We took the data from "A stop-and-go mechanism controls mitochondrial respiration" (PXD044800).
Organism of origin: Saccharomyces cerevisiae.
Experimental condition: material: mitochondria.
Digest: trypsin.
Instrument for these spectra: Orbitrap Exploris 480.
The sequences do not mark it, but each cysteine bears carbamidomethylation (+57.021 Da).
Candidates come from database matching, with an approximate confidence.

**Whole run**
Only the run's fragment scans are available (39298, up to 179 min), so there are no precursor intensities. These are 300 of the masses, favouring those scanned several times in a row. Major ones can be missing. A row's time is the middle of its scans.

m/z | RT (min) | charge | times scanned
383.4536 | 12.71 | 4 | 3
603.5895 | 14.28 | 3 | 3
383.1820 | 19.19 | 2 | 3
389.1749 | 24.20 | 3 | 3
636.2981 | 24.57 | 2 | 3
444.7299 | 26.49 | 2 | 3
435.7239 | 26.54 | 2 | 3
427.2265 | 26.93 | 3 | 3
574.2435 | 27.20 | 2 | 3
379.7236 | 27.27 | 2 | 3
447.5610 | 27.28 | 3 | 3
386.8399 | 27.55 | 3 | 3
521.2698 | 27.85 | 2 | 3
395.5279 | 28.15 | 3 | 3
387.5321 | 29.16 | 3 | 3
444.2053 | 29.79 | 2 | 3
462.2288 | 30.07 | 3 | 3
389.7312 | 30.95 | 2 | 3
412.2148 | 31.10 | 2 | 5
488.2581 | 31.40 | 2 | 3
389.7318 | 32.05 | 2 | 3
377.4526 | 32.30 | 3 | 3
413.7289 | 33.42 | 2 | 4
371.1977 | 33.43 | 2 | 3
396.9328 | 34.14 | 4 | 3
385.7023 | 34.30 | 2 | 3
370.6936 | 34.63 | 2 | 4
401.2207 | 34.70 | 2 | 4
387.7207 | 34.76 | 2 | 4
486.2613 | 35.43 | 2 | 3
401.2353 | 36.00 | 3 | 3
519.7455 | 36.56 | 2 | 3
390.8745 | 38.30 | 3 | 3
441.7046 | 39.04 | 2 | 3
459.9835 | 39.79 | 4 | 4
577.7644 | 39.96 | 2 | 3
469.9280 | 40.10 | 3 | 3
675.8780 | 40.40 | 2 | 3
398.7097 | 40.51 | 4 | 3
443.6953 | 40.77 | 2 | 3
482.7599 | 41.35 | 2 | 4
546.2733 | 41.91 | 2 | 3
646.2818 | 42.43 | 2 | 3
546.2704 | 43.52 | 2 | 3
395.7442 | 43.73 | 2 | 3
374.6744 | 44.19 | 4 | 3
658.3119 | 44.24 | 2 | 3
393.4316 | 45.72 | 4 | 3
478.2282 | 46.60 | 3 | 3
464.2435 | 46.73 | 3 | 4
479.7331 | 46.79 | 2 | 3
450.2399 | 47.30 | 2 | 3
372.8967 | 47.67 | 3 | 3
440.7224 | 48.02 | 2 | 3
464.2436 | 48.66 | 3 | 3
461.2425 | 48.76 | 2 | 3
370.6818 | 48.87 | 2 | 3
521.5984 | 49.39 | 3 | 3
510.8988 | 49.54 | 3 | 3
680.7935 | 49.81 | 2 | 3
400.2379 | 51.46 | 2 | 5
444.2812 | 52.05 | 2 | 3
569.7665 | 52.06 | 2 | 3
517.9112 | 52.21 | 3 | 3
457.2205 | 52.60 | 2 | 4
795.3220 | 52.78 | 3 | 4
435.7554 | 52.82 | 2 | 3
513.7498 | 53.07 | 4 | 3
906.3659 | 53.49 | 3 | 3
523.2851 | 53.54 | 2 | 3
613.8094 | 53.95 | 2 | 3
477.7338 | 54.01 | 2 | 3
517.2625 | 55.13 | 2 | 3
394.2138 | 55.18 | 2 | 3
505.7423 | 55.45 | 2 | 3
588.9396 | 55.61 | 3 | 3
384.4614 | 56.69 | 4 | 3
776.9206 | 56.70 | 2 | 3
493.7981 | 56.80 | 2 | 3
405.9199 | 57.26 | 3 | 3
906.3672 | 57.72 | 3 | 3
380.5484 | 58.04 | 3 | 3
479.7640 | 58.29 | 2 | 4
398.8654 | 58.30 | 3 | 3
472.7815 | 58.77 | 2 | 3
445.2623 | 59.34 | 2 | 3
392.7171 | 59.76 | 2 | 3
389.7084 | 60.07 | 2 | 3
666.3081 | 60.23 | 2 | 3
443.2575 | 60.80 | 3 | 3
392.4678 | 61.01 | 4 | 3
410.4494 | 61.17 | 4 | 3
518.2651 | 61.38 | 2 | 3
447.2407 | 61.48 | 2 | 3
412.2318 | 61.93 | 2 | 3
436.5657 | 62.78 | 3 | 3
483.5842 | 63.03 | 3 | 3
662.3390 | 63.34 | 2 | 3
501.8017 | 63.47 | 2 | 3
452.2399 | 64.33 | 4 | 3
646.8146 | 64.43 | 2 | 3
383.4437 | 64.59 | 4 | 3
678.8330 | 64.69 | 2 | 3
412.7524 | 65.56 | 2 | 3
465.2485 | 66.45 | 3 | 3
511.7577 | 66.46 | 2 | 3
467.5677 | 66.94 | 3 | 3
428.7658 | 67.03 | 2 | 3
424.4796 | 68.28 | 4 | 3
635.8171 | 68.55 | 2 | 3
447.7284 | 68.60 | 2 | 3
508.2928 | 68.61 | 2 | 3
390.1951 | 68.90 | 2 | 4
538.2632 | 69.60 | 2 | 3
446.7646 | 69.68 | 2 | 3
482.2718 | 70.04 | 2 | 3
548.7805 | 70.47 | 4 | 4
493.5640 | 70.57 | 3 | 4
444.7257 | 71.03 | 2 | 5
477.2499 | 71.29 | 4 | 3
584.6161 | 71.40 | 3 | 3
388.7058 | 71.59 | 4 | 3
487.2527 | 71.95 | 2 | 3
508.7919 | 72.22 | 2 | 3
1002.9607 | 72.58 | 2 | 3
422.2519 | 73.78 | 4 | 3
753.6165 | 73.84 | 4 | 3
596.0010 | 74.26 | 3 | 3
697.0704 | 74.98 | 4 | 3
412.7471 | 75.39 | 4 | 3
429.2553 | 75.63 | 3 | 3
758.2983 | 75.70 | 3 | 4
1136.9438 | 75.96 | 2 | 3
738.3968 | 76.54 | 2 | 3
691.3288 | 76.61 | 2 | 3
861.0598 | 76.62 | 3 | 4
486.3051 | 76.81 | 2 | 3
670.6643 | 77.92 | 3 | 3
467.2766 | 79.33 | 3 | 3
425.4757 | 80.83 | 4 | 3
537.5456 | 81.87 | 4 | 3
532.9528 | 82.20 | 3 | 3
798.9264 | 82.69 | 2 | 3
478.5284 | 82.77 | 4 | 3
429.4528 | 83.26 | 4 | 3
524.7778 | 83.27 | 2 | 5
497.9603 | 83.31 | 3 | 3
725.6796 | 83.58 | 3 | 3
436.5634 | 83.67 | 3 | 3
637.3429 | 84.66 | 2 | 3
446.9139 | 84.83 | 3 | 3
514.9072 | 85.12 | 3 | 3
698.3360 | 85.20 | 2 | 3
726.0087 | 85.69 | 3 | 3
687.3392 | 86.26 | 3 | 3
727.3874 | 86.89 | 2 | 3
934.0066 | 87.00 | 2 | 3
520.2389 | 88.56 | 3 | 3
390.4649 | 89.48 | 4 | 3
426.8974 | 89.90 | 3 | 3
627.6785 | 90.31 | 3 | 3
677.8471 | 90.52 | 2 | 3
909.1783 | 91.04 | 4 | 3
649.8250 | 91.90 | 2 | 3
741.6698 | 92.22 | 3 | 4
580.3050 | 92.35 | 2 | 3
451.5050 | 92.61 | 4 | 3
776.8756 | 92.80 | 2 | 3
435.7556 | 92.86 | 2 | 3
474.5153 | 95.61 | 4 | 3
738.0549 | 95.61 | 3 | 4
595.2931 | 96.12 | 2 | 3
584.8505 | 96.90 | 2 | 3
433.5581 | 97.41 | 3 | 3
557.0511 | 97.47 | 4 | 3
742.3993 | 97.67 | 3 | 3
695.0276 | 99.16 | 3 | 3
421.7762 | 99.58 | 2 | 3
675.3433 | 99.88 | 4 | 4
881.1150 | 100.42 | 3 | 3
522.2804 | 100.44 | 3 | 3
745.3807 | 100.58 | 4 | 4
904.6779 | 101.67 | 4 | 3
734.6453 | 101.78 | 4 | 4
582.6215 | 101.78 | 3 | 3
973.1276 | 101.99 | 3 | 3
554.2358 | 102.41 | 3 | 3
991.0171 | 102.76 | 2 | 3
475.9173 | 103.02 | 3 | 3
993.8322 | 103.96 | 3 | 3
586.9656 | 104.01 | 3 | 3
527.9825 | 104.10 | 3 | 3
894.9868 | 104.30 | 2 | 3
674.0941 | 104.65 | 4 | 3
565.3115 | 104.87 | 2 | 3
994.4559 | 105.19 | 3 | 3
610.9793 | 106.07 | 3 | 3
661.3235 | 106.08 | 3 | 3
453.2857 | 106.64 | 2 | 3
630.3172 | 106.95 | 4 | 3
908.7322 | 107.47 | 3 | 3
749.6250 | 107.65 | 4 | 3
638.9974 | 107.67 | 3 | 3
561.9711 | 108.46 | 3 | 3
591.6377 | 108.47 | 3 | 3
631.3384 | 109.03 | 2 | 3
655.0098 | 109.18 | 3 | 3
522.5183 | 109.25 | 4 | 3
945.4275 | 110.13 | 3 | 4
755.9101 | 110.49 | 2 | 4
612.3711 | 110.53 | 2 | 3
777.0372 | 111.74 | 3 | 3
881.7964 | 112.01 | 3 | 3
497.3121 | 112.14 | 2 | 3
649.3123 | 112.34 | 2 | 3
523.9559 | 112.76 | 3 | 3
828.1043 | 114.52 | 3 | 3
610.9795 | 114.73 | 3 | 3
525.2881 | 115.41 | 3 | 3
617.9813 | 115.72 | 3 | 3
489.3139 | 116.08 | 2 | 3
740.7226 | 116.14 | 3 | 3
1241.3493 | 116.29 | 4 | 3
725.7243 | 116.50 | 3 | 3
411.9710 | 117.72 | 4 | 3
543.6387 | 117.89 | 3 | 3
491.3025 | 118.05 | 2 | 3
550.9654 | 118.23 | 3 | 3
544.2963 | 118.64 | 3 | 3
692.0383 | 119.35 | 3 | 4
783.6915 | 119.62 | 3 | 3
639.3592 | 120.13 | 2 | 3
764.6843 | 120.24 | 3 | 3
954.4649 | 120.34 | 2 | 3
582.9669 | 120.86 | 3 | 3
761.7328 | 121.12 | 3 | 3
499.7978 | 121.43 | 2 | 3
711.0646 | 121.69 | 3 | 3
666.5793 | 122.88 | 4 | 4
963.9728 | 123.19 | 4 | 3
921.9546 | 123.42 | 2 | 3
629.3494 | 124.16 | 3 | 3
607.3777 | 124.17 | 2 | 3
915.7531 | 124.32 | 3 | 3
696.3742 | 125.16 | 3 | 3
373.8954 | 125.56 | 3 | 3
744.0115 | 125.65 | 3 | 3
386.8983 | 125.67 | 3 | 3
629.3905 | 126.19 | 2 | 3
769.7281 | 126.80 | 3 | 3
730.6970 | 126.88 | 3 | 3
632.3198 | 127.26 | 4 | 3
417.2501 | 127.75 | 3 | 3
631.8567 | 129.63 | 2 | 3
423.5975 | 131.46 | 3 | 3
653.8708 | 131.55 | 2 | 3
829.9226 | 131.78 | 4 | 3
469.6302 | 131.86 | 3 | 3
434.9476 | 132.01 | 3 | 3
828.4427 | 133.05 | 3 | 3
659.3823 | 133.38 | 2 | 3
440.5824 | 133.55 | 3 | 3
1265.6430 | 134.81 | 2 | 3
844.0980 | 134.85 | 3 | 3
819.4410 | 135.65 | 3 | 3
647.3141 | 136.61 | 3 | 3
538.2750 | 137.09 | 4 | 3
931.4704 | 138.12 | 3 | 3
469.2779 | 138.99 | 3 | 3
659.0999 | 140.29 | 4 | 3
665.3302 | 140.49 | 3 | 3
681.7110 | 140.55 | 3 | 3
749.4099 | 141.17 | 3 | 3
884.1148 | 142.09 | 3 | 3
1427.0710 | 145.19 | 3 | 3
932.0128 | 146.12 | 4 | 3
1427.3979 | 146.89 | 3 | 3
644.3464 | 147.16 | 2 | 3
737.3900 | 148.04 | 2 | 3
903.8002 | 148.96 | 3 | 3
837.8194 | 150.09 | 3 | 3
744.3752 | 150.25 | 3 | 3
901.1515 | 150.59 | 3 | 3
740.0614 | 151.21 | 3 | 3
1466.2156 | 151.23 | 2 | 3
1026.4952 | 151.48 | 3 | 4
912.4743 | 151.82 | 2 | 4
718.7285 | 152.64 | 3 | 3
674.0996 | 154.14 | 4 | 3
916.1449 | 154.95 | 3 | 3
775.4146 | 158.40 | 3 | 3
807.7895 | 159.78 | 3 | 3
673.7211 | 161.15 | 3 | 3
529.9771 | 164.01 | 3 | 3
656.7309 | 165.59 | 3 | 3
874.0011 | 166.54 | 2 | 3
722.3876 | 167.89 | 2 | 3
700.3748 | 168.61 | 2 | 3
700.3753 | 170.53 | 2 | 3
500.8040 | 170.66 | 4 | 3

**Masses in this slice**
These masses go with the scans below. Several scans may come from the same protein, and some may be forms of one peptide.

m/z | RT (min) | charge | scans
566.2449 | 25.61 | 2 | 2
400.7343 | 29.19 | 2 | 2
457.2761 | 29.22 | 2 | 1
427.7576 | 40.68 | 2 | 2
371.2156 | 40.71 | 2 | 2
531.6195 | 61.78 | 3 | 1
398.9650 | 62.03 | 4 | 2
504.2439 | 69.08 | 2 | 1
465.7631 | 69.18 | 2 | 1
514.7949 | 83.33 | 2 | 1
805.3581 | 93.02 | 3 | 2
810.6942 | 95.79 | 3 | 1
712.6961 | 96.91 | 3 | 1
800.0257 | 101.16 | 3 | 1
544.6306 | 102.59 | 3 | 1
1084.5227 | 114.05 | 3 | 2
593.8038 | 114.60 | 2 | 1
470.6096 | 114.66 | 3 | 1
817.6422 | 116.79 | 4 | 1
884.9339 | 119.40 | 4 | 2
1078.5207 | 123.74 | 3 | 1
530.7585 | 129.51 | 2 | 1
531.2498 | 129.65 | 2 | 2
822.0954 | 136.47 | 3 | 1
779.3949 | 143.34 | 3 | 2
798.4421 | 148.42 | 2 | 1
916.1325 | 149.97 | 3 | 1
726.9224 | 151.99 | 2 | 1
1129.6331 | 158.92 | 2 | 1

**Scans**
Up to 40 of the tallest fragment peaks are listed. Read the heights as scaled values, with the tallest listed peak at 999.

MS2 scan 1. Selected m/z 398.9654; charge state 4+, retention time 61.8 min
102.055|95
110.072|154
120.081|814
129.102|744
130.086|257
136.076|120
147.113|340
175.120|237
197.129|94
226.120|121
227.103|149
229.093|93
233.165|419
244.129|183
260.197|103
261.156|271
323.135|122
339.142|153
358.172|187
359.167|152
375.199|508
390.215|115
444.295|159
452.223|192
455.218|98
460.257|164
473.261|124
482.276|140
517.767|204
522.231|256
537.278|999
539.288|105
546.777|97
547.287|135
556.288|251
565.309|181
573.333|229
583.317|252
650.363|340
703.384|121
Fragment matches:
  147.11 y1
  261.16 y2
  375.20 y3
  339.14 b3
  452.22 b4
  460.26 b8^2
  517.77 b9^2
  129.10 y1-H2O
  130.09 y1-NH3
  244.13 y2-NH3
  358.17 y3-NH3
  102.06 imm E
  110.07 imm H
Best match: NSHIKPELDALNNK
Estimated confidence: 0.99
Lower-ranked matches: nothing close
From: Mitochondrial inner membrane protein OXA1 (OXA1, P39952)

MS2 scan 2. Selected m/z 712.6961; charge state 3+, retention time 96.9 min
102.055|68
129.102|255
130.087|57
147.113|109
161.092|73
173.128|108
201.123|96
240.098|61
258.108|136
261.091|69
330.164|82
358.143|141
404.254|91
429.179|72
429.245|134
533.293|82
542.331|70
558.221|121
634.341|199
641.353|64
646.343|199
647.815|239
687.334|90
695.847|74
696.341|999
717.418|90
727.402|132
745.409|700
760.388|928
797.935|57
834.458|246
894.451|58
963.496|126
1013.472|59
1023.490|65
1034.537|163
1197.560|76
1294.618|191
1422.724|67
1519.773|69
Fragment matches:
  147.11 y1
  745.41 y7
  1294.62 y11
  647.82 y11^2
  1422.72 y12
  1519.77 y13
  760.39 y13^2
  696.34 b12^2
  129.10 y1-H2O
  130.09 y1-NH3
  727.40 y7-H2O
  687.33 b12-H2O^2
  102.06 imm E
Best match: MSAQKAPKW[Oxidation]YPSEDVAALK
Estimated confidence: 0.35
Lower-ranked matches: nothing close
From: Large ribosomal subunit protein eL6A (RPL6A, Q02326), if the peptide is right

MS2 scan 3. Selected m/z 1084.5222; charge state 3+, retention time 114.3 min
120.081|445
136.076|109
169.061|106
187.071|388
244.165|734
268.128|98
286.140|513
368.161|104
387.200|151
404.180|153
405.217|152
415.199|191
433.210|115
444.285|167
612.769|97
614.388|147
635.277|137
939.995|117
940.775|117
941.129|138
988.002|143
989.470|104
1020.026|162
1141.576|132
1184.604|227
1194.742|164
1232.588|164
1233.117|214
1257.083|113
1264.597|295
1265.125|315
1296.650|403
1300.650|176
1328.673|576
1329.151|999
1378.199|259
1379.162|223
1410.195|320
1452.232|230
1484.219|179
Fragment matches:
  244.17 y2
  444.29 y4
  614.39 y6
  1194.74 y11
  940.00 y18^2
  1020.03 y19^2
  1184.60 y22^2
  1264.60 y23^2
  1410.20 y26^2
  187.07 b2
  286.14 b3
  433.21 b4
  169.06 b2-H2O
  268.13 b3-H2O
  415.20 b4-H2O
  635.28 b6-H2O
  368.16 internal FYG
  120.08 imm F
  136.08 imm Y
Best match: EGVFYGACSELCGTGHANM[Oxidation]PIKIEAVSLPK
Estimated confidence: 0.90
Lower-ranked matches: nothing close
From: Cytochrome c oxidase subunit 2 (COX2, P00410)

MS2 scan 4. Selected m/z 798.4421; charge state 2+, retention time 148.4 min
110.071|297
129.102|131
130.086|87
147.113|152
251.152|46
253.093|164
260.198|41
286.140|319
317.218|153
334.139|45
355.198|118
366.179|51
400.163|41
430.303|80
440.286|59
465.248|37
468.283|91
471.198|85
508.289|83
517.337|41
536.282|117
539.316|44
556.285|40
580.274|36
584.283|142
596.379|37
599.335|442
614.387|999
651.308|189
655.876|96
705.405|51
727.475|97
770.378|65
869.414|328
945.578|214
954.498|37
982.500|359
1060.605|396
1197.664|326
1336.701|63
Fragment matches:
  147.11 y1
  260.20 y2
  317.22 y3
  430.30 y4
  517.34 y5
  614.39 y6
  727.48 y7
  945.58 y9
  1060.61 y10
  1197.66 y11
  599.34 y11^2
  655.88 y12^2
  705.41 y13^2
  286.14 b3
  536.28 b5
  651.31 b6
  869.41 b8
  982.50 b9
  1336.70 b13
  129.10 y1-H2O
  130.09 y1-NH3
  596.38 y6-H2O
  508.29 a5
  954.50 a9
  251.15 internal IH
  253.09 internal HD
  334.14 internal DFA
  355.20 internal PSLG
  366.18 internal IHD
  400.16 internal HDF
  465.25 internal DVIH
  468.28 internal PSLGI
  471.20 internal HDFA
  110.07 imm H
Best match: ADVIHDFAIPSLGIK
Estimated confidence: 0.99
Lower-ranked matches: nothing close
From: Cytochrome c oxidase subunit 2 (COX2, P00410)

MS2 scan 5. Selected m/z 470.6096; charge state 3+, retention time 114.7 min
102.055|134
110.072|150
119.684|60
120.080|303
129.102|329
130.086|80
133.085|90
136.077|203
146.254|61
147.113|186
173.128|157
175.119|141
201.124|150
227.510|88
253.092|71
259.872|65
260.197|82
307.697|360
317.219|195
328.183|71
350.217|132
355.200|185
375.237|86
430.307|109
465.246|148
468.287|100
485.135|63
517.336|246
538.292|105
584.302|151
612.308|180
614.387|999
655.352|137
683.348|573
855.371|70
Compared with scan 4, the neutral mass is about 186.06 Da lighter. Shared peaks include that scan's y1, y2, y3, y4, y5 and y6. Moved by the same mass: scan 4's b5 to 350.22 (b3 here), b6 to 465.25 (b4 here), b8 to 683.35 (b6 here).
Fragment matches:
  147.11 y1
  260.20 y2
  317.22 y3
  430.31 y4
  517.34 y5
  614.39 y6
  307.70 y6^2
  350.22 b3
  465.25 b4
  612.31 b5
  683.35 b6
  129.10 y1-H2O
  130.09 y1-NH3
  538.29 b10-H2O^2
  655.35 a6
  173.13 internal SL-CO
  201.12 internal SL
  253.09 internal HD
  355.20 internal PSLG
  110.07 imm H
  120.08 imm F
Best match: VIHDFAIPSLGIK
Estimated confidence: 0.99
Lower-ranked matches: nothing close
From: Cytochrome c oxidase subunit 2 (COX2, P00410)

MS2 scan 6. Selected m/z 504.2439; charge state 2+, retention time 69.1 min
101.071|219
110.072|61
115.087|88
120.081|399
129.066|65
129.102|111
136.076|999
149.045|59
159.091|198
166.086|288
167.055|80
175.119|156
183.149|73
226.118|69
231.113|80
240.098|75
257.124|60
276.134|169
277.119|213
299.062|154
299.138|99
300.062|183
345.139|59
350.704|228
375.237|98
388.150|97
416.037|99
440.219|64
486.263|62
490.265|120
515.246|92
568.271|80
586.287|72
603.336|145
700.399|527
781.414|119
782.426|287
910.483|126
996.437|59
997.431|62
Fragment matches:
  166.09 y1
  515.25 b6
  586.29 b7
  276.13 y2-H2O
  277.12 y2-NH3
  440.22 b5-H2O
  568.27 b7-H2O
  101.07 imm Q
  120.08 imm F
Best match: LGGETGAQQF
Estimated confidence: 0.85
Lower-ranked matches: nothing close
From: Mitochondrial inner membrane protein OXA1 (OXA1, P39952)

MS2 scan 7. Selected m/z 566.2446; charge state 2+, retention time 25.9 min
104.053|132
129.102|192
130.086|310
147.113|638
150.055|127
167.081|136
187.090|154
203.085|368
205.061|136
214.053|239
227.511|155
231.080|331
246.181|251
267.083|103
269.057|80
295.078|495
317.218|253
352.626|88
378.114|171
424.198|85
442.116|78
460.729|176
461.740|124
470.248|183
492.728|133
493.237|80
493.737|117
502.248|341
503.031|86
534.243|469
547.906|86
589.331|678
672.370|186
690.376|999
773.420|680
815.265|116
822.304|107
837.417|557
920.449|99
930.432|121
Fragment matches: -
Best match: no reliable match

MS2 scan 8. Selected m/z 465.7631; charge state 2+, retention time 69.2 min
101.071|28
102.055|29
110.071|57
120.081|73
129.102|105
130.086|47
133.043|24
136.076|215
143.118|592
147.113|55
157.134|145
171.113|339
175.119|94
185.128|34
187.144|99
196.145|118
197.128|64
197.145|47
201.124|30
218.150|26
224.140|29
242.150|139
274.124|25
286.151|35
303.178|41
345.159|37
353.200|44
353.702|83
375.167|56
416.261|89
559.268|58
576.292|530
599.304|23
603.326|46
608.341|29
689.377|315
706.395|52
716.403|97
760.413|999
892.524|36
Fragment matches:
  175.12 y1
  303.18 y2
  416.26 y3
  576.29 y4
  689.38 y5
  760.41 y6
  171.11 b2
  242.15 b3
  286.15 y2-NH3
  559.27 y4-NH3
  224.14 b3-H2O
  143.12 a2
  157.13 internal AI-CO
  185.13 internal AI
  274.12 internal IC
  345.16 internal AIC
  101.07 imm Q
  133.04 imm C(cam)
Best match: AVAICLQR
Estimated confidence: 0.99
Lower-ranked matches: nothing close
From: Mitochondrial protein PET191 (PET191, Q02772)

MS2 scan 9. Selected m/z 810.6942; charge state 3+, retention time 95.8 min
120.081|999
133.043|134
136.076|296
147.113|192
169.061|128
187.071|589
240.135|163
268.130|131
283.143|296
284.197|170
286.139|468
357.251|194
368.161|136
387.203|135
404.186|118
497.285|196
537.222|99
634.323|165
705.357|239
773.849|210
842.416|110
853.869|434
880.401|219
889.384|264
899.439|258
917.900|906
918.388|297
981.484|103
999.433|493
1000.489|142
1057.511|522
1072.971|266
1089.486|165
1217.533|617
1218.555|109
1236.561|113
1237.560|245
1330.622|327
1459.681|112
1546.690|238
Relative to scan 3, the neutral mass is about 821.48 Da lighter. Shared peaks include scan 3's b2 and b3. Moved by the same mass, divided by the ion's charge: scan 3's y22^2 to 773.85 (y14^2 here), y23^2 to 853.87 (y15^2 here), y26^2 to 999.43 (y18^2 here).
Fragment matches:
  147.11 y1
  357.25 y3
  634.32 y5
  705.36 y6
  842.42 y7
  899.44 y8
  1000.49 y9
  1057.51 y10
  1217.53 y11
  1330.62 y12
  1459.68 y13
  1546.69 y14
  773.85 y14^2
  853.87 y15^2
  889.38 y16^2
  917.90 y17^2
  999.43 y18^2
  1072.97 y19^2
  187.07 b2
  286.14 b3
  169.06 b2-H2O
  268.13 b3-H2O
  368.16 internal FYG
  120.08 imm F
  133.04 imm C(cam)
  136.08 imm Y
Best match: EGVFYGACSELCGTGHANM[Dioxidation]PIK
Estimated confidence: 0.90
Lower-ranked matches: nothing close
From: Cytochrome c oxidase subunit 2 (COX2, P00410)

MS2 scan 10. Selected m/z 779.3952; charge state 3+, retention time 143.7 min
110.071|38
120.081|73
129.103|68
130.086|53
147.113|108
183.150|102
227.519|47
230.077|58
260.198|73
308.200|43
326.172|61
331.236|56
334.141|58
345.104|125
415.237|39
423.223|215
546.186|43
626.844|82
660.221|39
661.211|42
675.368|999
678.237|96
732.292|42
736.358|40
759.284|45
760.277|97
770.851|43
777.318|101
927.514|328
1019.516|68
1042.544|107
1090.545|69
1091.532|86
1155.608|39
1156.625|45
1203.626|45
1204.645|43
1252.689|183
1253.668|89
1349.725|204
Fragment matches:
  147.11 y1
  260.20 y2
  331.24 y3
  927.51 y8
  1042.54 y9
  1252.69 y11
  626.84 y11^2
  1349.73 y12
  675.37 y12^2
  230.08 b2
  345.10 b3
  678.24 b6
  129.10 y1-H2O
  130.09 y1-NH3
  546.19 b5-NH3
  660.22 b6-H2O
  661.21 b6-NH3
  759.28 b7-H2O
  760.28 b7-NH3
  326.17 internal PID
  334.14 internal DFA
  423.22 internal PPID
  120.08 imm F
Best match: DNDFADVPIPPIDPQELEALK
Estimated confidence: 0.99
Lower-ranked matches: nothing close
From: Cytochrome c oxidase assembly factor 3, mitochondrial (COA3, Q3E7B2)

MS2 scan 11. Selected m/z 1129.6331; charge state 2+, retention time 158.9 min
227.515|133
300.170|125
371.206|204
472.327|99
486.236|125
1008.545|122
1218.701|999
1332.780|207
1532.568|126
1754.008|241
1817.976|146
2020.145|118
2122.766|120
Fragment matches:
  1008.55 y9
  1218.70 y11
  300.17 b2
  371.21 b3
  2020.15 b19-CH4SO
  486.24 internal PM[Oxidation]LQ
Best match: WLAAPM[Oxidation]LQIPIALGFFNALR
Estimated confidence: 0.60
Lower-ranked matches: nothing close
From: Mitochondrial inner membrane protein OXA1 (OXA1, P39952), if the peptide is right

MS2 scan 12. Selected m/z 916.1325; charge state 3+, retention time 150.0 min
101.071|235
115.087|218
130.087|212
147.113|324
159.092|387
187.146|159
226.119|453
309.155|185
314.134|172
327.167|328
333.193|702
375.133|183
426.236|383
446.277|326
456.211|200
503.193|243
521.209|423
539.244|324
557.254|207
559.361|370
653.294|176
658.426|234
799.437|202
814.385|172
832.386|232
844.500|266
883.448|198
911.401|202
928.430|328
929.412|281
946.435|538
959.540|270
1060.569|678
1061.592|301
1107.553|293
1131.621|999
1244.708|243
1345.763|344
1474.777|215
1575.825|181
Fragment matches:
  147.11 y1
  333.19 y2
  446.28 y3
  559.36 y4
  658.43 y5
  844.50 y6
  959.54 y7
  1060.57 y8
  1131.62 y9
  1244.71 y10
  1345.76 y11
  1474.78 y12
  1575.83 y13
  521.21 b5
  832.39 b8
  946.44 b9
  130.09 y1-NH3
  375.13 b4-H2O
  503.19 b5-H2O
  814.39 b8-H2O
  928.43 b9-H2O
  929.41 b9-NH3
  226.12 internal QP
  309.16 internal QPT-H2O
  327.17 internal QPT
  426.24 internal PTLN
  456.21 internal PQTE
  557.25 internal PQTET
  101.07 imm Q
  159.09 imm W
Best match: GTSM[Oxidation]QPTLNPQTETLATDWVLLWK
Estimated confidence: 0.99
Lower-ranked matches: nothing close
From: Mitochondrial inner membrane protease subunit 2 (IMP2, P46972)

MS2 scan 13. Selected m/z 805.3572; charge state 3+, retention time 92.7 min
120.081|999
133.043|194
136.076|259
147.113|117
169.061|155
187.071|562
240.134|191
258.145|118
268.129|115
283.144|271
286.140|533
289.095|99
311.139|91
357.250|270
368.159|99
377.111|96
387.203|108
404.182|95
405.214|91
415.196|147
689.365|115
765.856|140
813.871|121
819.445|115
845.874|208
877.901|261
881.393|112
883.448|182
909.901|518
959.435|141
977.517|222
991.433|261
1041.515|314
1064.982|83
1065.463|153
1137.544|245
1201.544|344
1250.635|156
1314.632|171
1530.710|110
Against scan 3, this peptide measures about 837.49 Da lighter. Recurring here: that scan's b2 and b3. Shifted by that mass, divided by the ion's charge: that scan's y11 to 357.25 (y3 here), y22^2 to 765.86 (y14^2 here), y26^2 to 991.43 (y18^2 here).
Fragment matches:
  147.11 y1
  357.25 y3
  689.37 y6
  883.45 y8
  1041.52 y10
  1201.54 y11
  1314.63 y12
  1530.71 y14
  765.86 y14^2
  845.87 y15^2
  881.39 y16^2
  909.90 y17^2
  991.43 y18^2
  187.07 b2
  286.14 b3
  819.45 y8-CH4SO
  977.52 y10-CH4SO
  1137.54 y11-CH4SO
  1250.64 y12-CH4SO
  813.87 y15-CH4SO^2
  877.90 y17-CH4SO^2
  959.44 y18-CH4SO^2
  169.06 b2-H2O
  268.13 b3-H2O
  415.20 b4-H2O
  258.15 a3
  283.14 internal FY-CO
  289.10 internal GAC
  311.14 internal FY
  368.16 internal FYG
  377.11 internal CSE
  120.08 imm F
  133.04 imm C(cam)
  136.08 imm Y
Best match: EGVFYGACSELCGTGHANM[Oxidation]PIK
Estimated confidence: 0.99
Lower-ranked matches: nothing close
From: Cytochrome c oxidase subunit 2 (COX2, P00410)

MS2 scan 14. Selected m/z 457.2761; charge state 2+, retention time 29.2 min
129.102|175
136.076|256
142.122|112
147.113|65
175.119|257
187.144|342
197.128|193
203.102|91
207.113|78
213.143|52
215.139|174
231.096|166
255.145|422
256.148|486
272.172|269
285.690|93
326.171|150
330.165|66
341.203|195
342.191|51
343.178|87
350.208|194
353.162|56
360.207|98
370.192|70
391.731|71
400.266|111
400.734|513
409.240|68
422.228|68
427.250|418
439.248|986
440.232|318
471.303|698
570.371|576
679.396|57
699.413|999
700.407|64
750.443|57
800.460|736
Fragment matches:
  175.12 y1
  272.17 y2
  400.27 y3
  471.30 y4
  570.37 y5
  285.69 y5^2
  699.41 y6
  350.21 y6^2
  800.46 y7
  400.73 y7^2
  215.14 b2
  255.15 y2-NH3
  341.20 y6-H2O^2
  391.73 y7-H2O^2
  197.13 b2-H2O
  326.17 b3-H2O
  187.14 a2
  203.10 internal TE-CO
  231.10 internal TE
  330.17 internal TEV
Best match: ITEVAKPR
Estimated confidence: 0.99
Lower-ranked matches: nothing close
From: Mitochondrial inner membrane protein OXA1 (OXA1, P39952)

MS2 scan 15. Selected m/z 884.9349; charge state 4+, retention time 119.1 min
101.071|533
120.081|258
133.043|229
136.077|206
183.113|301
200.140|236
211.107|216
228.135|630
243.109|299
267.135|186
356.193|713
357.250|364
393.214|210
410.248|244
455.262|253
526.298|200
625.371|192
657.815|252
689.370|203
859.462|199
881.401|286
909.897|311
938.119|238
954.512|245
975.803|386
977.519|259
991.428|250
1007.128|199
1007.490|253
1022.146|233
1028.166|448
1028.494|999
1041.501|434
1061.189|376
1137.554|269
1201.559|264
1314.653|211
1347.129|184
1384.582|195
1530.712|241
Compared with scan 13, the neutral mass is about 1122.66 Da heavier. The peaks in common include scan 13's y6, y10, y11, y12, y14, y16^2, y17^2 and y18^2.
Fragment matches:
  357.25 y3
  689.37 y6
  1041.50 y10
  1201.56 y11
  1314.65 y12
  657.82 y12^2
  1530.71 y14
  881.40 y16^2
  909.90 y17^2
  991.43 y18^2
  1028.17 y28^3
  1061.19 y29^3
  228.14 b2
  356.19 b3
  455.26 b4
  625.37 y6-CH4SO
  977.52 y10-CH4SO
  1137.55 y11-CH4SO
  211.11 b2-NH3
  1347.13 b25-H2O^2
  200.14 a2
  243.11 internal NQ
  101.07 imm Q
  120.08 imm F
  133.04 imm C(cam)
  136.08 imm Y
  1028.49 y28^3 isotope
Best match: LNQVSALIQREGVFYGACSELCGTGHANM[Oxidation]PIK
Estimated confidence: 0.90
Lower-ranked matches: nothing close
From: Cytochrome c oxidase subunit 2 (COX2, P00410)

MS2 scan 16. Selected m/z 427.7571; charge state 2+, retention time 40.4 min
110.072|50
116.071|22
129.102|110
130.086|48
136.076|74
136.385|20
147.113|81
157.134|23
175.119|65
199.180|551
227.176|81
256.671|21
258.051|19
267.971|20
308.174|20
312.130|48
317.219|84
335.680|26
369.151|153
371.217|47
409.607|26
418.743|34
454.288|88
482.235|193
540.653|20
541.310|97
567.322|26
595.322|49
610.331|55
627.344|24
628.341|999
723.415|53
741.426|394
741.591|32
Fragment matches:
  147.11 y1
  317.22 y3
  541.31 y5
  628.34 y6
  741.43 y7
  371.22 y7^2
  227.18 b2
  595.32 b6
  129.10 y1-H2O
  130.09 y1-NH3
  610.33 y6-H2O
  723.42 y7-H2O
  199.18 a2
  567.32 a6
  308.17 internal HGI
  312.13 internal SSH
  369.15 internal SSHG
  110.07 imm H
Best match: LLSSHGIK
Estimated confidence: 0.99
Lower-ranked matches: nothing close
From: Mitochondrial inner membrane protein OXA1 (OXA1, P39952)

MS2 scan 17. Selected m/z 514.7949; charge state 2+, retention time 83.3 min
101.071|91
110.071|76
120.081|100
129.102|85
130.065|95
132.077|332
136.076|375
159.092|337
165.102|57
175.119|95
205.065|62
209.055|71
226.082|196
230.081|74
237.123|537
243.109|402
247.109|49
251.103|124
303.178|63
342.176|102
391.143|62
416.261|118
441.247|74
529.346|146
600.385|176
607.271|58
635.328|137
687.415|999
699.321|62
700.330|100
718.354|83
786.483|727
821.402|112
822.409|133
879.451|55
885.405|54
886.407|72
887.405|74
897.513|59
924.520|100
Fragment matches:
  175.12 y1
  303.18 y2
  416.26 y3
  529.35 y4
  600.39 y5
  687.42 y6
  786.48 y7
  243.11 b2
  342.18 b3
  897.51 y8-NH3
  226.08 b2-NH3
  101.07 imm Q
Best match: NQVSALIQR
Estimated confidence: 0.99
Lower-ranked matches: nothing close
From: Cytochrome c oxidase subunit 2 (COX2, P00410)

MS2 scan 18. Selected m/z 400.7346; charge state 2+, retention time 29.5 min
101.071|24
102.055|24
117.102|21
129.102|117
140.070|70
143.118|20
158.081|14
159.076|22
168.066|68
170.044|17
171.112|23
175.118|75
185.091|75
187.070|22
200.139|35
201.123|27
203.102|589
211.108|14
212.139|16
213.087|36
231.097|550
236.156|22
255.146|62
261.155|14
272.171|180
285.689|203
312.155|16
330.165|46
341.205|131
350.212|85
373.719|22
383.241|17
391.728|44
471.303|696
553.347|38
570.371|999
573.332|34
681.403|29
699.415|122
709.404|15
Against scan 14, the neutral mass is about 113.08 Da lighter. Shared peaks include that scan's y1, y2, y4, y5, y5^2, y6 and y6^2.
Fragment matches:
  175.12 y1
  272.17 y2
  471.30 y4
  236.16 y4^2
  570.37 y5
  285.69 y5^2
  699.42 y6
  350.21 y6^2
  231.10 b2
  330.17 b3
  255.15 y2-NH3
  383.24 y3-NH3
  553.35 y5-NH3
  681.40 y6-H2O
  341.21 y6-H2O^2
  213.09 b2-H2O
  312.16 b3-H2O
  203.10 a2
  391.73 precursor-H2O^2
  143.12 internal VA-CO
  171.11 internal VA
  200.14 internal AK
  102.06 imm E
Best match: TEVAKPR
Estimated confidence: 0.98
Lower-ranked matches: nothing close
From: Mitochondrial inner membrane protein OXA1 (OXA1, P39952)

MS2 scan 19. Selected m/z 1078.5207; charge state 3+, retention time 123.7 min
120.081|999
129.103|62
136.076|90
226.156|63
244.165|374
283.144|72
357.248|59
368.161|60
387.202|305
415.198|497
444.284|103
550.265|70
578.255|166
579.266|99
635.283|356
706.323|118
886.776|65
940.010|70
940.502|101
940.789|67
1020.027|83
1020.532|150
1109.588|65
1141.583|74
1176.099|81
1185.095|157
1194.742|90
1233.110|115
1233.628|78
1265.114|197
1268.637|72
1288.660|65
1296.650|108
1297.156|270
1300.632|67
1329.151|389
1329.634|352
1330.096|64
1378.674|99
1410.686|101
Fragment matches:
  244.17 y2
  357.25 y3
  444.28 y4
  1194.74 y11
  940.01 y18^2
  1020.03 y19^2
  415.20 b4
  578.26 b5
  635.28 b6
  706.32 b7
  129.10 y1-H2O
  226.16 y2-H2O
  1176.10 y22-NH3^2
  387.20 a4
  550.27 a5
  368.16 internal FYG
  120.08 imm F
  136.08 imm Y
  1020.53 y19^2 isotope
Best match: [Glu->pyro-Glu]-EGVFYGACSELCGTGHANM[Oxidation]PIKIEAVSLPK
Estimated confidence: 0.35
Lower-ranked matches: nothing close
From: Cytochrome c oxidase subunit 2 (COX2, P00410), if the peptide is right

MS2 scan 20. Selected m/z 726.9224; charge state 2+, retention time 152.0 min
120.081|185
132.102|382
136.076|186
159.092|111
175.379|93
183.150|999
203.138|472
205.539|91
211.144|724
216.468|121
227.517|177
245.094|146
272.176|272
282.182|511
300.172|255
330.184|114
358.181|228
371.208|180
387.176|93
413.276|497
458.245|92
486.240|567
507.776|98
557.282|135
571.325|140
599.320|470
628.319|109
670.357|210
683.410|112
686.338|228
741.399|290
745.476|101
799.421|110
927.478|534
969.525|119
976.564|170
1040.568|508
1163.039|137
Fragment matches:
  132.10 y1
  203.14 y2
  413.28 y4
  300.17 b2
  371.21 b3
  686.34 b6
  799.42 b7
  927.48 b8
  1040.57 b9
  976.56 b9-CH4SO
  272.18 a2
  282.18 internal PIA
  358.18 internal PM[Oxidation]L
  486.24 internal PM[Oxidation]LQ
  599.32 internal PM[Oxidation]LQI
  159.09 imm W
Best match: WLAAPM[Oxidation]LQIPIAL
Estimated confidence: 0.85
Lower-ranked matches: nothing close
From: Mitochondrial inner membrane protein OXA1 (OXA1, P39952)

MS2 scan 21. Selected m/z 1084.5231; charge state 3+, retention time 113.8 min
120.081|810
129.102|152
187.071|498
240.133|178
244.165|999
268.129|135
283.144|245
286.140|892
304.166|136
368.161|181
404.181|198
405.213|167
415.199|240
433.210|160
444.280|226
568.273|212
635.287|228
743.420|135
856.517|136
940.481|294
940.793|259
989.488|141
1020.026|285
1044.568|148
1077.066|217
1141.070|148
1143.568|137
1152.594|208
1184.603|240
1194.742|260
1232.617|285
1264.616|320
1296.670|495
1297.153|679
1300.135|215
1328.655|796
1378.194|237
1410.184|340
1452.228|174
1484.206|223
The same precursor as scan 3. Recurring here: scan 3's b4, y2, y4, y11, y19^2, y22^2, y23^2 and y26^2.
Fragment matches:
  244.17 y2
  444.28 y4
  743.42 y7
  856.52 y8
  1194.74 y11
  1020.03 y19^2
  1141.07 y21^2
  1184.60 y22^2
  1264.62 y23^2
  1300.14 y24^2
  1328.66 y25^2
  1410.18 y26^2
  187.07 b2
  286.14 b3
  433.21 b4
  129.10 y1-H2O
  1232.62 y23-CH4SO^2
  268.13 b3-H2O
  415.20 b4-H2O
  635.29 b6-H2O
  405.21 a4
  304.17 internal GVF
  368.16 internal FYG
  120.08 imm F
Best match: EGVFYGACSELCGTGHANM[Oxidation]PIKIEAVSLPK
Estimated confidence: 0.90
Lower-ranked matches: nothing close
From: Cytochrome c oxidase subunit 2 (COX2, P00410)

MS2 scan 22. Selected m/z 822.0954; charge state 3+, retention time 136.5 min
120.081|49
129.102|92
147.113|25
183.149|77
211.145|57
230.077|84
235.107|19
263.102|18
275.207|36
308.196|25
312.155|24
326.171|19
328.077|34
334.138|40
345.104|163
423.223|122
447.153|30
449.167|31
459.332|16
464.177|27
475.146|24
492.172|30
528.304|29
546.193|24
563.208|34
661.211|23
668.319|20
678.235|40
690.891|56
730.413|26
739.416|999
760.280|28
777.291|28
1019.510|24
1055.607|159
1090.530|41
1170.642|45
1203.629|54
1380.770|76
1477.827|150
Compared with scan 10, this peptide measures about 128.10 Da heavier. Recurring here: scan 10's b2, b3, b6 and y1. Moved by the same mass, divided by the ion's charge: scan 10's y3 to 459.33 (y4 here), y8 to 1055.61 (y9 here), y9 to 1170.64 (y10 here), y11 to 1380.77 (y12 here), y11^2 to 690.89 (y12^2 here).
Fragment matches:
  147.11 y1
  275.21 y2
  459.33 y4
  1055.61 y9
  528.30 y9^2
  1170.64 y10
  1380.77 y12
  690.89 y12^2
  1477.83 y13
  739.42 y13^2
  230.08 b2
  345.10 b3
  492.17 b4
  563.21 b5
  678.24 b6
  129.10 y1-H2O
  730.41 y13-H2O^2
  328.08 b3-NH3
  475.15 b4-NH3
  661.21 b6-NH3
  760.28 b7-NH3
  464.18 a4
  183.15 internal PI-CO
  211.15 internal PI
  235.11 internal DF-CO
  263.10 internal DF
  308.20 internal PIP
  312.16 internal DVP
  326.17 internal PID
  334.14 internal DFA
  423.22 internal PPID
  449.17 internal DFAD
  668.32 internal PQELEA
  120.08 imm F
Best match: DNDFADVPIPPIDPQELEALKK
Estimated confidence: 0.99
Lower-ranked matches: nothing close
From: Cytochrome c oxidase assembly factor 3, mitochondrial (COA3, Q3E7B2)

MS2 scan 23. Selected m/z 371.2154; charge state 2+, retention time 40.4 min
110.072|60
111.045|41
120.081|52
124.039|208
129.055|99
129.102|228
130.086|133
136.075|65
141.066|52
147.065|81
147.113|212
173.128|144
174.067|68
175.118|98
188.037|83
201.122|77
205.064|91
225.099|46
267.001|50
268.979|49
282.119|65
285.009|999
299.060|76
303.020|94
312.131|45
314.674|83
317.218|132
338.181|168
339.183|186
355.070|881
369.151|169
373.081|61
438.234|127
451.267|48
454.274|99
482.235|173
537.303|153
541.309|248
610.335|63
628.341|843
Compared with scan 16, this peptide measures about 113.08 Da lighter. The peaks in common include that scan's y1, y3, y5 and y6. Shifted by that mass, divided by the ion's charge: scan 16's b6 to 482.24 (b5 here), y7^2 to 314.67 (y6^2 here).
Fragment matches:
  147.11 y1
  317.22 y3
  454.27 y4
  541.31 y5
  628.34 y6
  314.67 y6^2
  201.12 b2
  482.24 b5
  129.10 y1-H2O
  130.09 y1-NH3
  610.34 y6-H2O
  173.13 a2
  282.12 internal SHG
  312.13 internal SSH
  369.15 internal SSHG
  110.07 imm H
Best match: LSSHGIK
Estimated confidence: 0.99
Lower-ranked matches: nothing close
From: Mitochondrial inner membrane protein OXA1 (OXA1, P39952)

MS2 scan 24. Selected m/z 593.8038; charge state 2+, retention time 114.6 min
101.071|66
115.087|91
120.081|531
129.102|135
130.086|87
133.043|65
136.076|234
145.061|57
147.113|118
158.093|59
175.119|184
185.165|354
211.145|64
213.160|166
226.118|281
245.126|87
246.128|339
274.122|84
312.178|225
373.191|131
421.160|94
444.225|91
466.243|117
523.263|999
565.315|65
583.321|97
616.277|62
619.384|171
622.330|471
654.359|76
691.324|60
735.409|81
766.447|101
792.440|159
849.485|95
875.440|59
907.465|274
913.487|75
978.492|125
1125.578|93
Fragment matches:
  147.11 y1
  619.38 y5
  766.45 y6
  913.49 y7
  274.12 b2
  421.16 b3
  129.10 y1-H2O
  130.09 y1-NH3
  849.49 y7-CH4SO
  133.04 a1
  246.13 a2
  120.08 imm F
  136.08 imm Y
Best match: CLM[Oxidation]FPLYVK
Estimated confidence: 0.99
Lower-ranked matches: nothing close
From: Mitochondrial inner membrane protein OXA1 (OXA1, P39952)

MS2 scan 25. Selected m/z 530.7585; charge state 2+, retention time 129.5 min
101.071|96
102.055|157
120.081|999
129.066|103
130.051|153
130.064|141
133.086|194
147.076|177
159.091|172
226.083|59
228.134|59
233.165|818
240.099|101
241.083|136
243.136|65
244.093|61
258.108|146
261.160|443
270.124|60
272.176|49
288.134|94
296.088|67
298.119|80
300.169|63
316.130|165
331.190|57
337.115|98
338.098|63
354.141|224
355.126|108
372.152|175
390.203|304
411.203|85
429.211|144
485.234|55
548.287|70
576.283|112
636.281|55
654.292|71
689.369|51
Fragment matches:
  147.08 y1
  258.11 y2
  372.15 y3
  485.23 y4
  261.16 b2
  390.20 b3
  576.28 b4
  689.37 b5
  129.07 y1-H2O
  130.05 y1-NH3
  240.10 y2-H2O
  241.08 y2-NH3
  354.14 y3-H2O
  355.13 y3-NH3
  654.29 y5-NH3
  233.17 a2
  548.29 a4
  226.08 internal NE[Dehydrated]
  228.13 internal LN
  243.14 internal LE
  272.18 internal WL-CO
  288.13 internal EW-CO
  298.12 internal EW-H2O
  300.17 internal WL
  316.13 internal EW
  411.20 internal LEW-H2O
  429.21 internal LEW
  101.07 imm Q
  102.06 imm E
  120.08 imm F
  159.09 imm W
Best match: FLEWLNE[Dehydrated]Q
Estimated confidence: 0.90
Lower-ranked matches: nothing close
From: Cytochrome c oxidase subunit 2 (COX2, P00410)

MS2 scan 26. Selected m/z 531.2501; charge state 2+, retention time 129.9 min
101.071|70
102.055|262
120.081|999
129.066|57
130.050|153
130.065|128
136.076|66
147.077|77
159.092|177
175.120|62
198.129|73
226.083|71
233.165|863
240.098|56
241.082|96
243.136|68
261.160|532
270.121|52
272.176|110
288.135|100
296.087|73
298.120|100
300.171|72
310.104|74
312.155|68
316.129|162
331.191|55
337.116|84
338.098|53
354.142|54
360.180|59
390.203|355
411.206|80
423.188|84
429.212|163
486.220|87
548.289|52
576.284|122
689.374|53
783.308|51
Fragment matches:
  147.08 y1
  486.22 y4
  261.16 b2
  390.20 b3
  576.28 b4
  689.37 b5
  129.07 y1-H2O
  130.05 y1-NH3
  233.17 a2
  548.29 a4
  243.14 internal LE
  272.18 internal WL-CO
  288.14 internal EW-CO
  298.12 internal EW-H2O
  300.17 internal WL
  316.13 internal EW
  411.21 internal LEW-H2O
  429.21 internal LEW
  101.07 imm Q
  102.06 imm E
  120.08 imm F
  159.09 imm W
Best match: FLEWLN[Ammonia-loss]EQ
Estimated confidence: 0.40
Lower-ranked matches: FLEWLNEQ[Ammonia-loss] (prob. 0.25)
Positional isomers that this scan does not fully resolve.
From: Cytochrome c oxidase subunit 2 (COX2, P00410), if the peptide is right

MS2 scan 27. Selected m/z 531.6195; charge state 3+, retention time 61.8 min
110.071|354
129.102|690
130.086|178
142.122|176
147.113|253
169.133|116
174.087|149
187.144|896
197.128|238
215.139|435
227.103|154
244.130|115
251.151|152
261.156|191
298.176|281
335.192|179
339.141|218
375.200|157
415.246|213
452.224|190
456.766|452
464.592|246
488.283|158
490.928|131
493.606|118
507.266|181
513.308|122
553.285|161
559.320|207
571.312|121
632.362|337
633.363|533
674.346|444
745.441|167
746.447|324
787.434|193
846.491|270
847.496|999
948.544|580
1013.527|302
Same neutral mass as scan 1, in a different charge state and at about the same time. Shared peaks include scan 1's b3, b4, y1, y2 and y3.
Fragment matches:
  147.11 y1
  261.16 y2
  375.20 y3
  488.28 y4
  559.32 y5
  674.35 y6
  787.43 y7
  1013.53 y9
  507.27 y9^2
  571.31 y10^2
  464.59 y12^3
  493.61 y13^3
  339.14 b3
  452.22 b4
  553.29 b10^2
  129.10 y1-H2O
  130.09 y1-NH3
  244.13 y2-NH3
  174.09 a2
  110.07 imm H
Best match: NSHIKPELDALNNK
Estimated confidence: 0.99
Lower-ranked matches: nothing close
From: Mitochondrial inner membrane protein OXA1 (OXA1, P39952)

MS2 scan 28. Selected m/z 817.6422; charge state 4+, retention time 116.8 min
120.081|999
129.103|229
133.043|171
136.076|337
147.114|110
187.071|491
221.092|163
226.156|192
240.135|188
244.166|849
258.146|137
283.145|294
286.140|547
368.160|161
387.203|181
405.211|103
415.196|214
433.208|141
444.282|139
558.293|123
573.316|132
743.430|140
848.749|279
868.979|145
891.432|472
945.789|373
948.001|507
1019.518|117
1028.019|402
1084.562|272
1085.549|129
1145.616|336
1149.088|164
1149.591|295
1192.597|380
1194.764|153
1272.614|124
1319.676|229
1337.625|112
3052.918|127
Relative to scan 9, this peptide measures about 837.48 Da heavier. Recurring here: scan 9's b2, b3 and y1. Moved by the same mass, divided by the ion's charge: that scan's y14^2 to 1192.60 (y22^2 here), y15^2 to 1272.61 (y23^2 here).
Fragment matches:
  147.11 y1
  244.17 y2
  444.28 y4
  743.43 y7
  868.98 y16^2
  948.00 y18^2
  1028.02 y19^2
  1084.56 y20^2
  1149.09 y21^2
  1192.60 y22^2
  1272.61 y23^2
  848.75 y23^3
  891.43 y25^3
  945.79 y26^3
  187.07 b2
  286.14 b3
  433.21 b4
  129.10 y1-H2O
  226.16 y2-H2O
  1019.52 y19-NH3^2
  415.20 b4-H2O
  258.15 a3
  405.21 a4
  221.09 internal YG
  368.16 internal FYG
  120.08 imm F
  133.04 imm C(cam)
  136.08 imm Y
  1149.59 y21^2 isotope
Best match: EGVFYGACSELCGTGHANM[Dioxidation]PIKIEAVSLPK
Estimated confidence: 0.85
Lower-ranked matches: nothing close
From: Cytochrome c oxidase subunit 2 (COX2, P00410)

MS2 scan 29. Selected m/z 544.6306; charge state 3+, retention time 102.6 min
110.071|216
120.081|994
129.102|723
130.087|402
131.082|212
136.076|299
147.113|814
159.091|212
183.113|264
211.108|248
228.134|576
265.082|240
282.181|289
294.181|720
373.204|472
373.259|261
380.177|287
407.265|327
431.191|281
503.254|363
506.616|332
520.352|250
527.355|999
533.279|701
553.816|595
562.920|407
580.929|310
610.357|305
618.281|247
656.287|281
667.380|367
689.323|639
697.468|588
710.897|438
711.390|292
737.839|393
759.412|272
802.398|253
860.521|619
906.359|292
Fragment matches:
  147.11 y1
  294.18 y2
  407.27 y3
  520.35 y4
  553.82 y9^2
  610.36 y10^2
  667.38 y11^2
  710.90 y12^2
  759.41 y13^2
  506.62 y13^3
  129.10 y1-H2O
  130.09 y1-NH3
  120.08 imm F
Best match: NPSNLSRDDIILFK
Estimated confidence: 0.99
Lower-ranked matches: nothing close
From: Mitochondrial inner membrane protease subunit 2 (IMP2, P46972)

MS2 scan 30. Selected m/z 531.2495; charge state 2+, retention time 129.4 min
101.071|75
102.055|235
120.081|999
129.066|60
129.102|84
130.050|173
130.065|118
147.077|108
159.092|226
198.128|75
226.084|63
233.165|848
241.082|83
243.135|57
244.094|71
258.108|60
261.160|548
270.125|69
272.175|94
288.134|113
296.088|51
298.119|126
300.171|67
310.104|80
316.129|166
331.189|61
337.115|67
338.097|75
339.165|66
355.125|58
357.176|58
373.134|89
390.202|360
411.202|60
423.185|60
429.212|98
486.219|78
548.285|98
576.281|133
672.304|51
Compared with scan 25, this peptide measures about 0.98 Da heavier. Recurring here: scan 25's b2, b3, b4 and y1. Moved by the same mass: that scan's y3 to 373.13, y4 to 486.22.
Fragment matches:
  147.08 y1
  373.13 y3
  486.22 y4
  672.30 y5
  261.16 b2
  390.20 b3
  576.28 b4
  129.07 y1-H2O
  130.05 y1-NH3
  258.11 y2-H2O
  355.13 y3-H2O
  233.17 a2
  548.29 a4
  243.14 internal LE
  272.18 internal WL-CO
  288.13 internal EW-CO
  298.12 internal EW-H2O
  300.17 internal WL
  316.13 internal EW
  411.20 internal LEW-H2O
  429.21 internal LEW
  101.07 imm Q
  102.06 imm E
  120.08 imm F
  159.09 imm W
Best match: FLEWLN[Ammonia-loss]EQ
Estimated confidence: 0.70
Lower-ranked matches: nothing close
From: Cytochrome c oxidase subunit 2 (COX2, P00410), if the peptide is right

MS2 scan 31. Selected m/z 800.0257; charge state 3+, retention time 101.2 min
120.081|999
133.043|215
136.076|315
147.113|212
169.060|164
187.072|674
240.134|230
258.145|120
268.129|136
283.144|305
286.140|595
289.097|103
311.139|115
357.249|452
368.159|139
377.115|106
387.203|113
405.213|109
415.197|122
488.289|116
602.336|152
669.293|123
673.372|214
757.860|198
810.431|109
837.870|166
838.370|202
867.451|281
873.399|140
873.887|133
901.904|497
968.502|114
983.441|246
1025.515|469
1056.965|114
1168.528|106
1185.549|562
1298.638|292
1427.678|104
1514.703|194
Relative to scan 13, the neutral mass is about 15.99 Da lighter. Recurring here: scan 13's b2, b3, y1 and y3. Shifted by that mass: that scan's y6 to 673.37, y8 to 867.45, y10 to 1025.52, y11 to 1185.55, y12 to 1298.64.
Fragment matches:
  147.11 y1
  357.25 y3
  488.29 y4
  602.34 y5
  673.37 y6
  810.43 y7
  867.45 y8
  968.50 y9
  1025.52 y10
  1185.55 y11
  1298.64 y12
  1427.68 y13
  1514.70 y14
  757.86 y14^2
  837.87 y15^2
  873.40 y16^2
  901.90 y17^2
  983.44 y18^2
  1056.97 y19^2
  187.07 b2
  286.14 b3
  1168.53 y11-NH3
  169.06 b2-H2O
  268.13 b3-H2O
  415.20 b4-H2O
  258.15 a3
  283.14 internal FY-CO
  289.10 internal GAC
  311.14 internal FY
  368.16 internal FYG
  377.12 internal CSE
  120.08 imm F
  133.04 imm C(cam)
  136.08 imm Y
  838.37 y15^2 isotope
Best match: EGVFYGACSELCGTGHANMPIK
Estimated confidence: 0.99
Lower-ranked matches: nothing close
From: Cytochrome c oxidase subunit 2 (COX2, P00410)

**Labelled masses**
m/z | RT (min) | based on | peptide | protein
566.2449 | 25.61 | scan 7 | unlabelled | -
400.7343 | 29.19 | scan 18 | TEVAKPR | OXA1
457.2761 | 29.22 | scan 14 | ITEVAKPR | OXA1
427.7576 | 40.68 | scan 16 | LLSSHGIK | OXA1
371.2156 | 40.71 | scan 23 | LSSHGIK | OXA1
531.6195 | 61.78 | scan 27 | NSHIKPELDALNNK | OXA1
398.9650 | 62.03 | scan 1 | NSHIKPELDALNNK | OXA1
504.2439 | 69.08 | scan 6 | LGGETGAQQF | OXA1
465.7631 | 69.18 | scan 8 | AVAICLQR | PET191
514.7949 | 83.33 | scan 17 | NQVSALIQR | COX2
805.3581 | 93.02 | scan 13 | EGVFYGACSELCGTGHANM[Oxidation]PIK | COX2
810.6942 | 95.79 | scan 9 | EGVFYGACSELCGTGHANM[Dioxidation]PIK | COX2
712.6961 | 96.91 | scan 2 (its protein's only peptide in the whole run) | MSAQKAPKW[Oxidation]YPSEDVAALK (only a guess) | RPL6A, if the peptide is right (rests on one peptide)
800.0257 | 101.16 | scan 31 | EGVFYGACSELCGTGHANMPIK | COX2
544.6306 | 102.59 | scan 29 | NPSNLSRDDIILFK | IMP2
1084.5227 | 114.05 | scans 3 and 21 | EGVFYGACSELCGTGHANM[Oxidation]PIKIEAVSLPK | COX2
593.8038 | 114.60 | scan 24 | CLM[Oxidation]FPLYVK | OXA1
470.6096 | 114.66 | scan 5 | VIHDFAIPSLGIK | COX2
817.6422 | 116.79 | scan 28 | EGVFYGACSELCGTGHANM[Dioxidation]PIKIEAVSLPK | COX2
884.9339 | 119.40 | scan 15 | LNQVSALIQREGVFYGACSELCGTGHANM[Oxidation]PIK | COX2
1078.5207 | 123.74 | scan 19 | [Glu->pyro-Glu]-EGVFYGACSELCGTGHANM[Oxidation]PIKIEAVSLPK (only a guess) | COX2, if the peptide is right
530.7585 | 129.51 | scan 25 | FLEWLNE[Dehydrated]Q | COX2
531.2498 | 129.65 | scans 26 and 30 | FLEWLN[Ammonia-loss]EQ (uncertain) | COX2, if the peptide is right
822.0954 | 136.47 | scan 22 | DNDFADVPIPPIDPQELEALKK | COA3
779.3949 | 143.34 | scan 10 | DNDFADVPIPPIDPQELEALK | COA3
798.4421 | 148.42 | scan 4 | ADVIHDFAIPSLGIK | COX2
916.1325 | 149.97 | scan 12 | GTSM[Oxidation]QPTLNPQTETLATDWVLLWK | IMP2
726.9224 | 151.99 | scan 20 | WLAAPM[Oxidation]LQIPIAL | OXA1
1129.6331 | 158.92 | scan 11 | WLAAPM[Oxidation]LQIPIALGFFNALR (uncertain) | OXA1, if the peptide is right

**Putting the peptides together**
- Scans 1, 6, 14, 16, 18, 20, 23, 24 and 27: 8 peptides of Mitochondrial inner membrane protein OXA1 (OXA1, P39952). These scans cover residues 141-149, 157-170, 190-197, 200-212, 263-272 and 327-334 of its 402 residues. Scan 11 may belong here too.
- Scans 3, 4, 5, 9, 13, 15, 17, 21, 25, 28 and 31: 7 peptides of Cytochrome c oxidase subunit 2 (COX2, P00410). These scans cover residues 182-196 and 204-251 of its 251 residues. Scans 19, 26 and 30 may belong here too.
- Scans 10 and 22: 2 peptides of Cytochrome c oxidase assembly factor 3, mitochondrial (COA3, Q3E7B2). These scans cover residues 56-77 of its 85 residues.
- Scans 12 and 29: 2 peptides of Mitochondrial inner membrane protease subunit 2 (IMP2, P46972). These scans cover residues 39-62 and 67-80 of its 177 residues.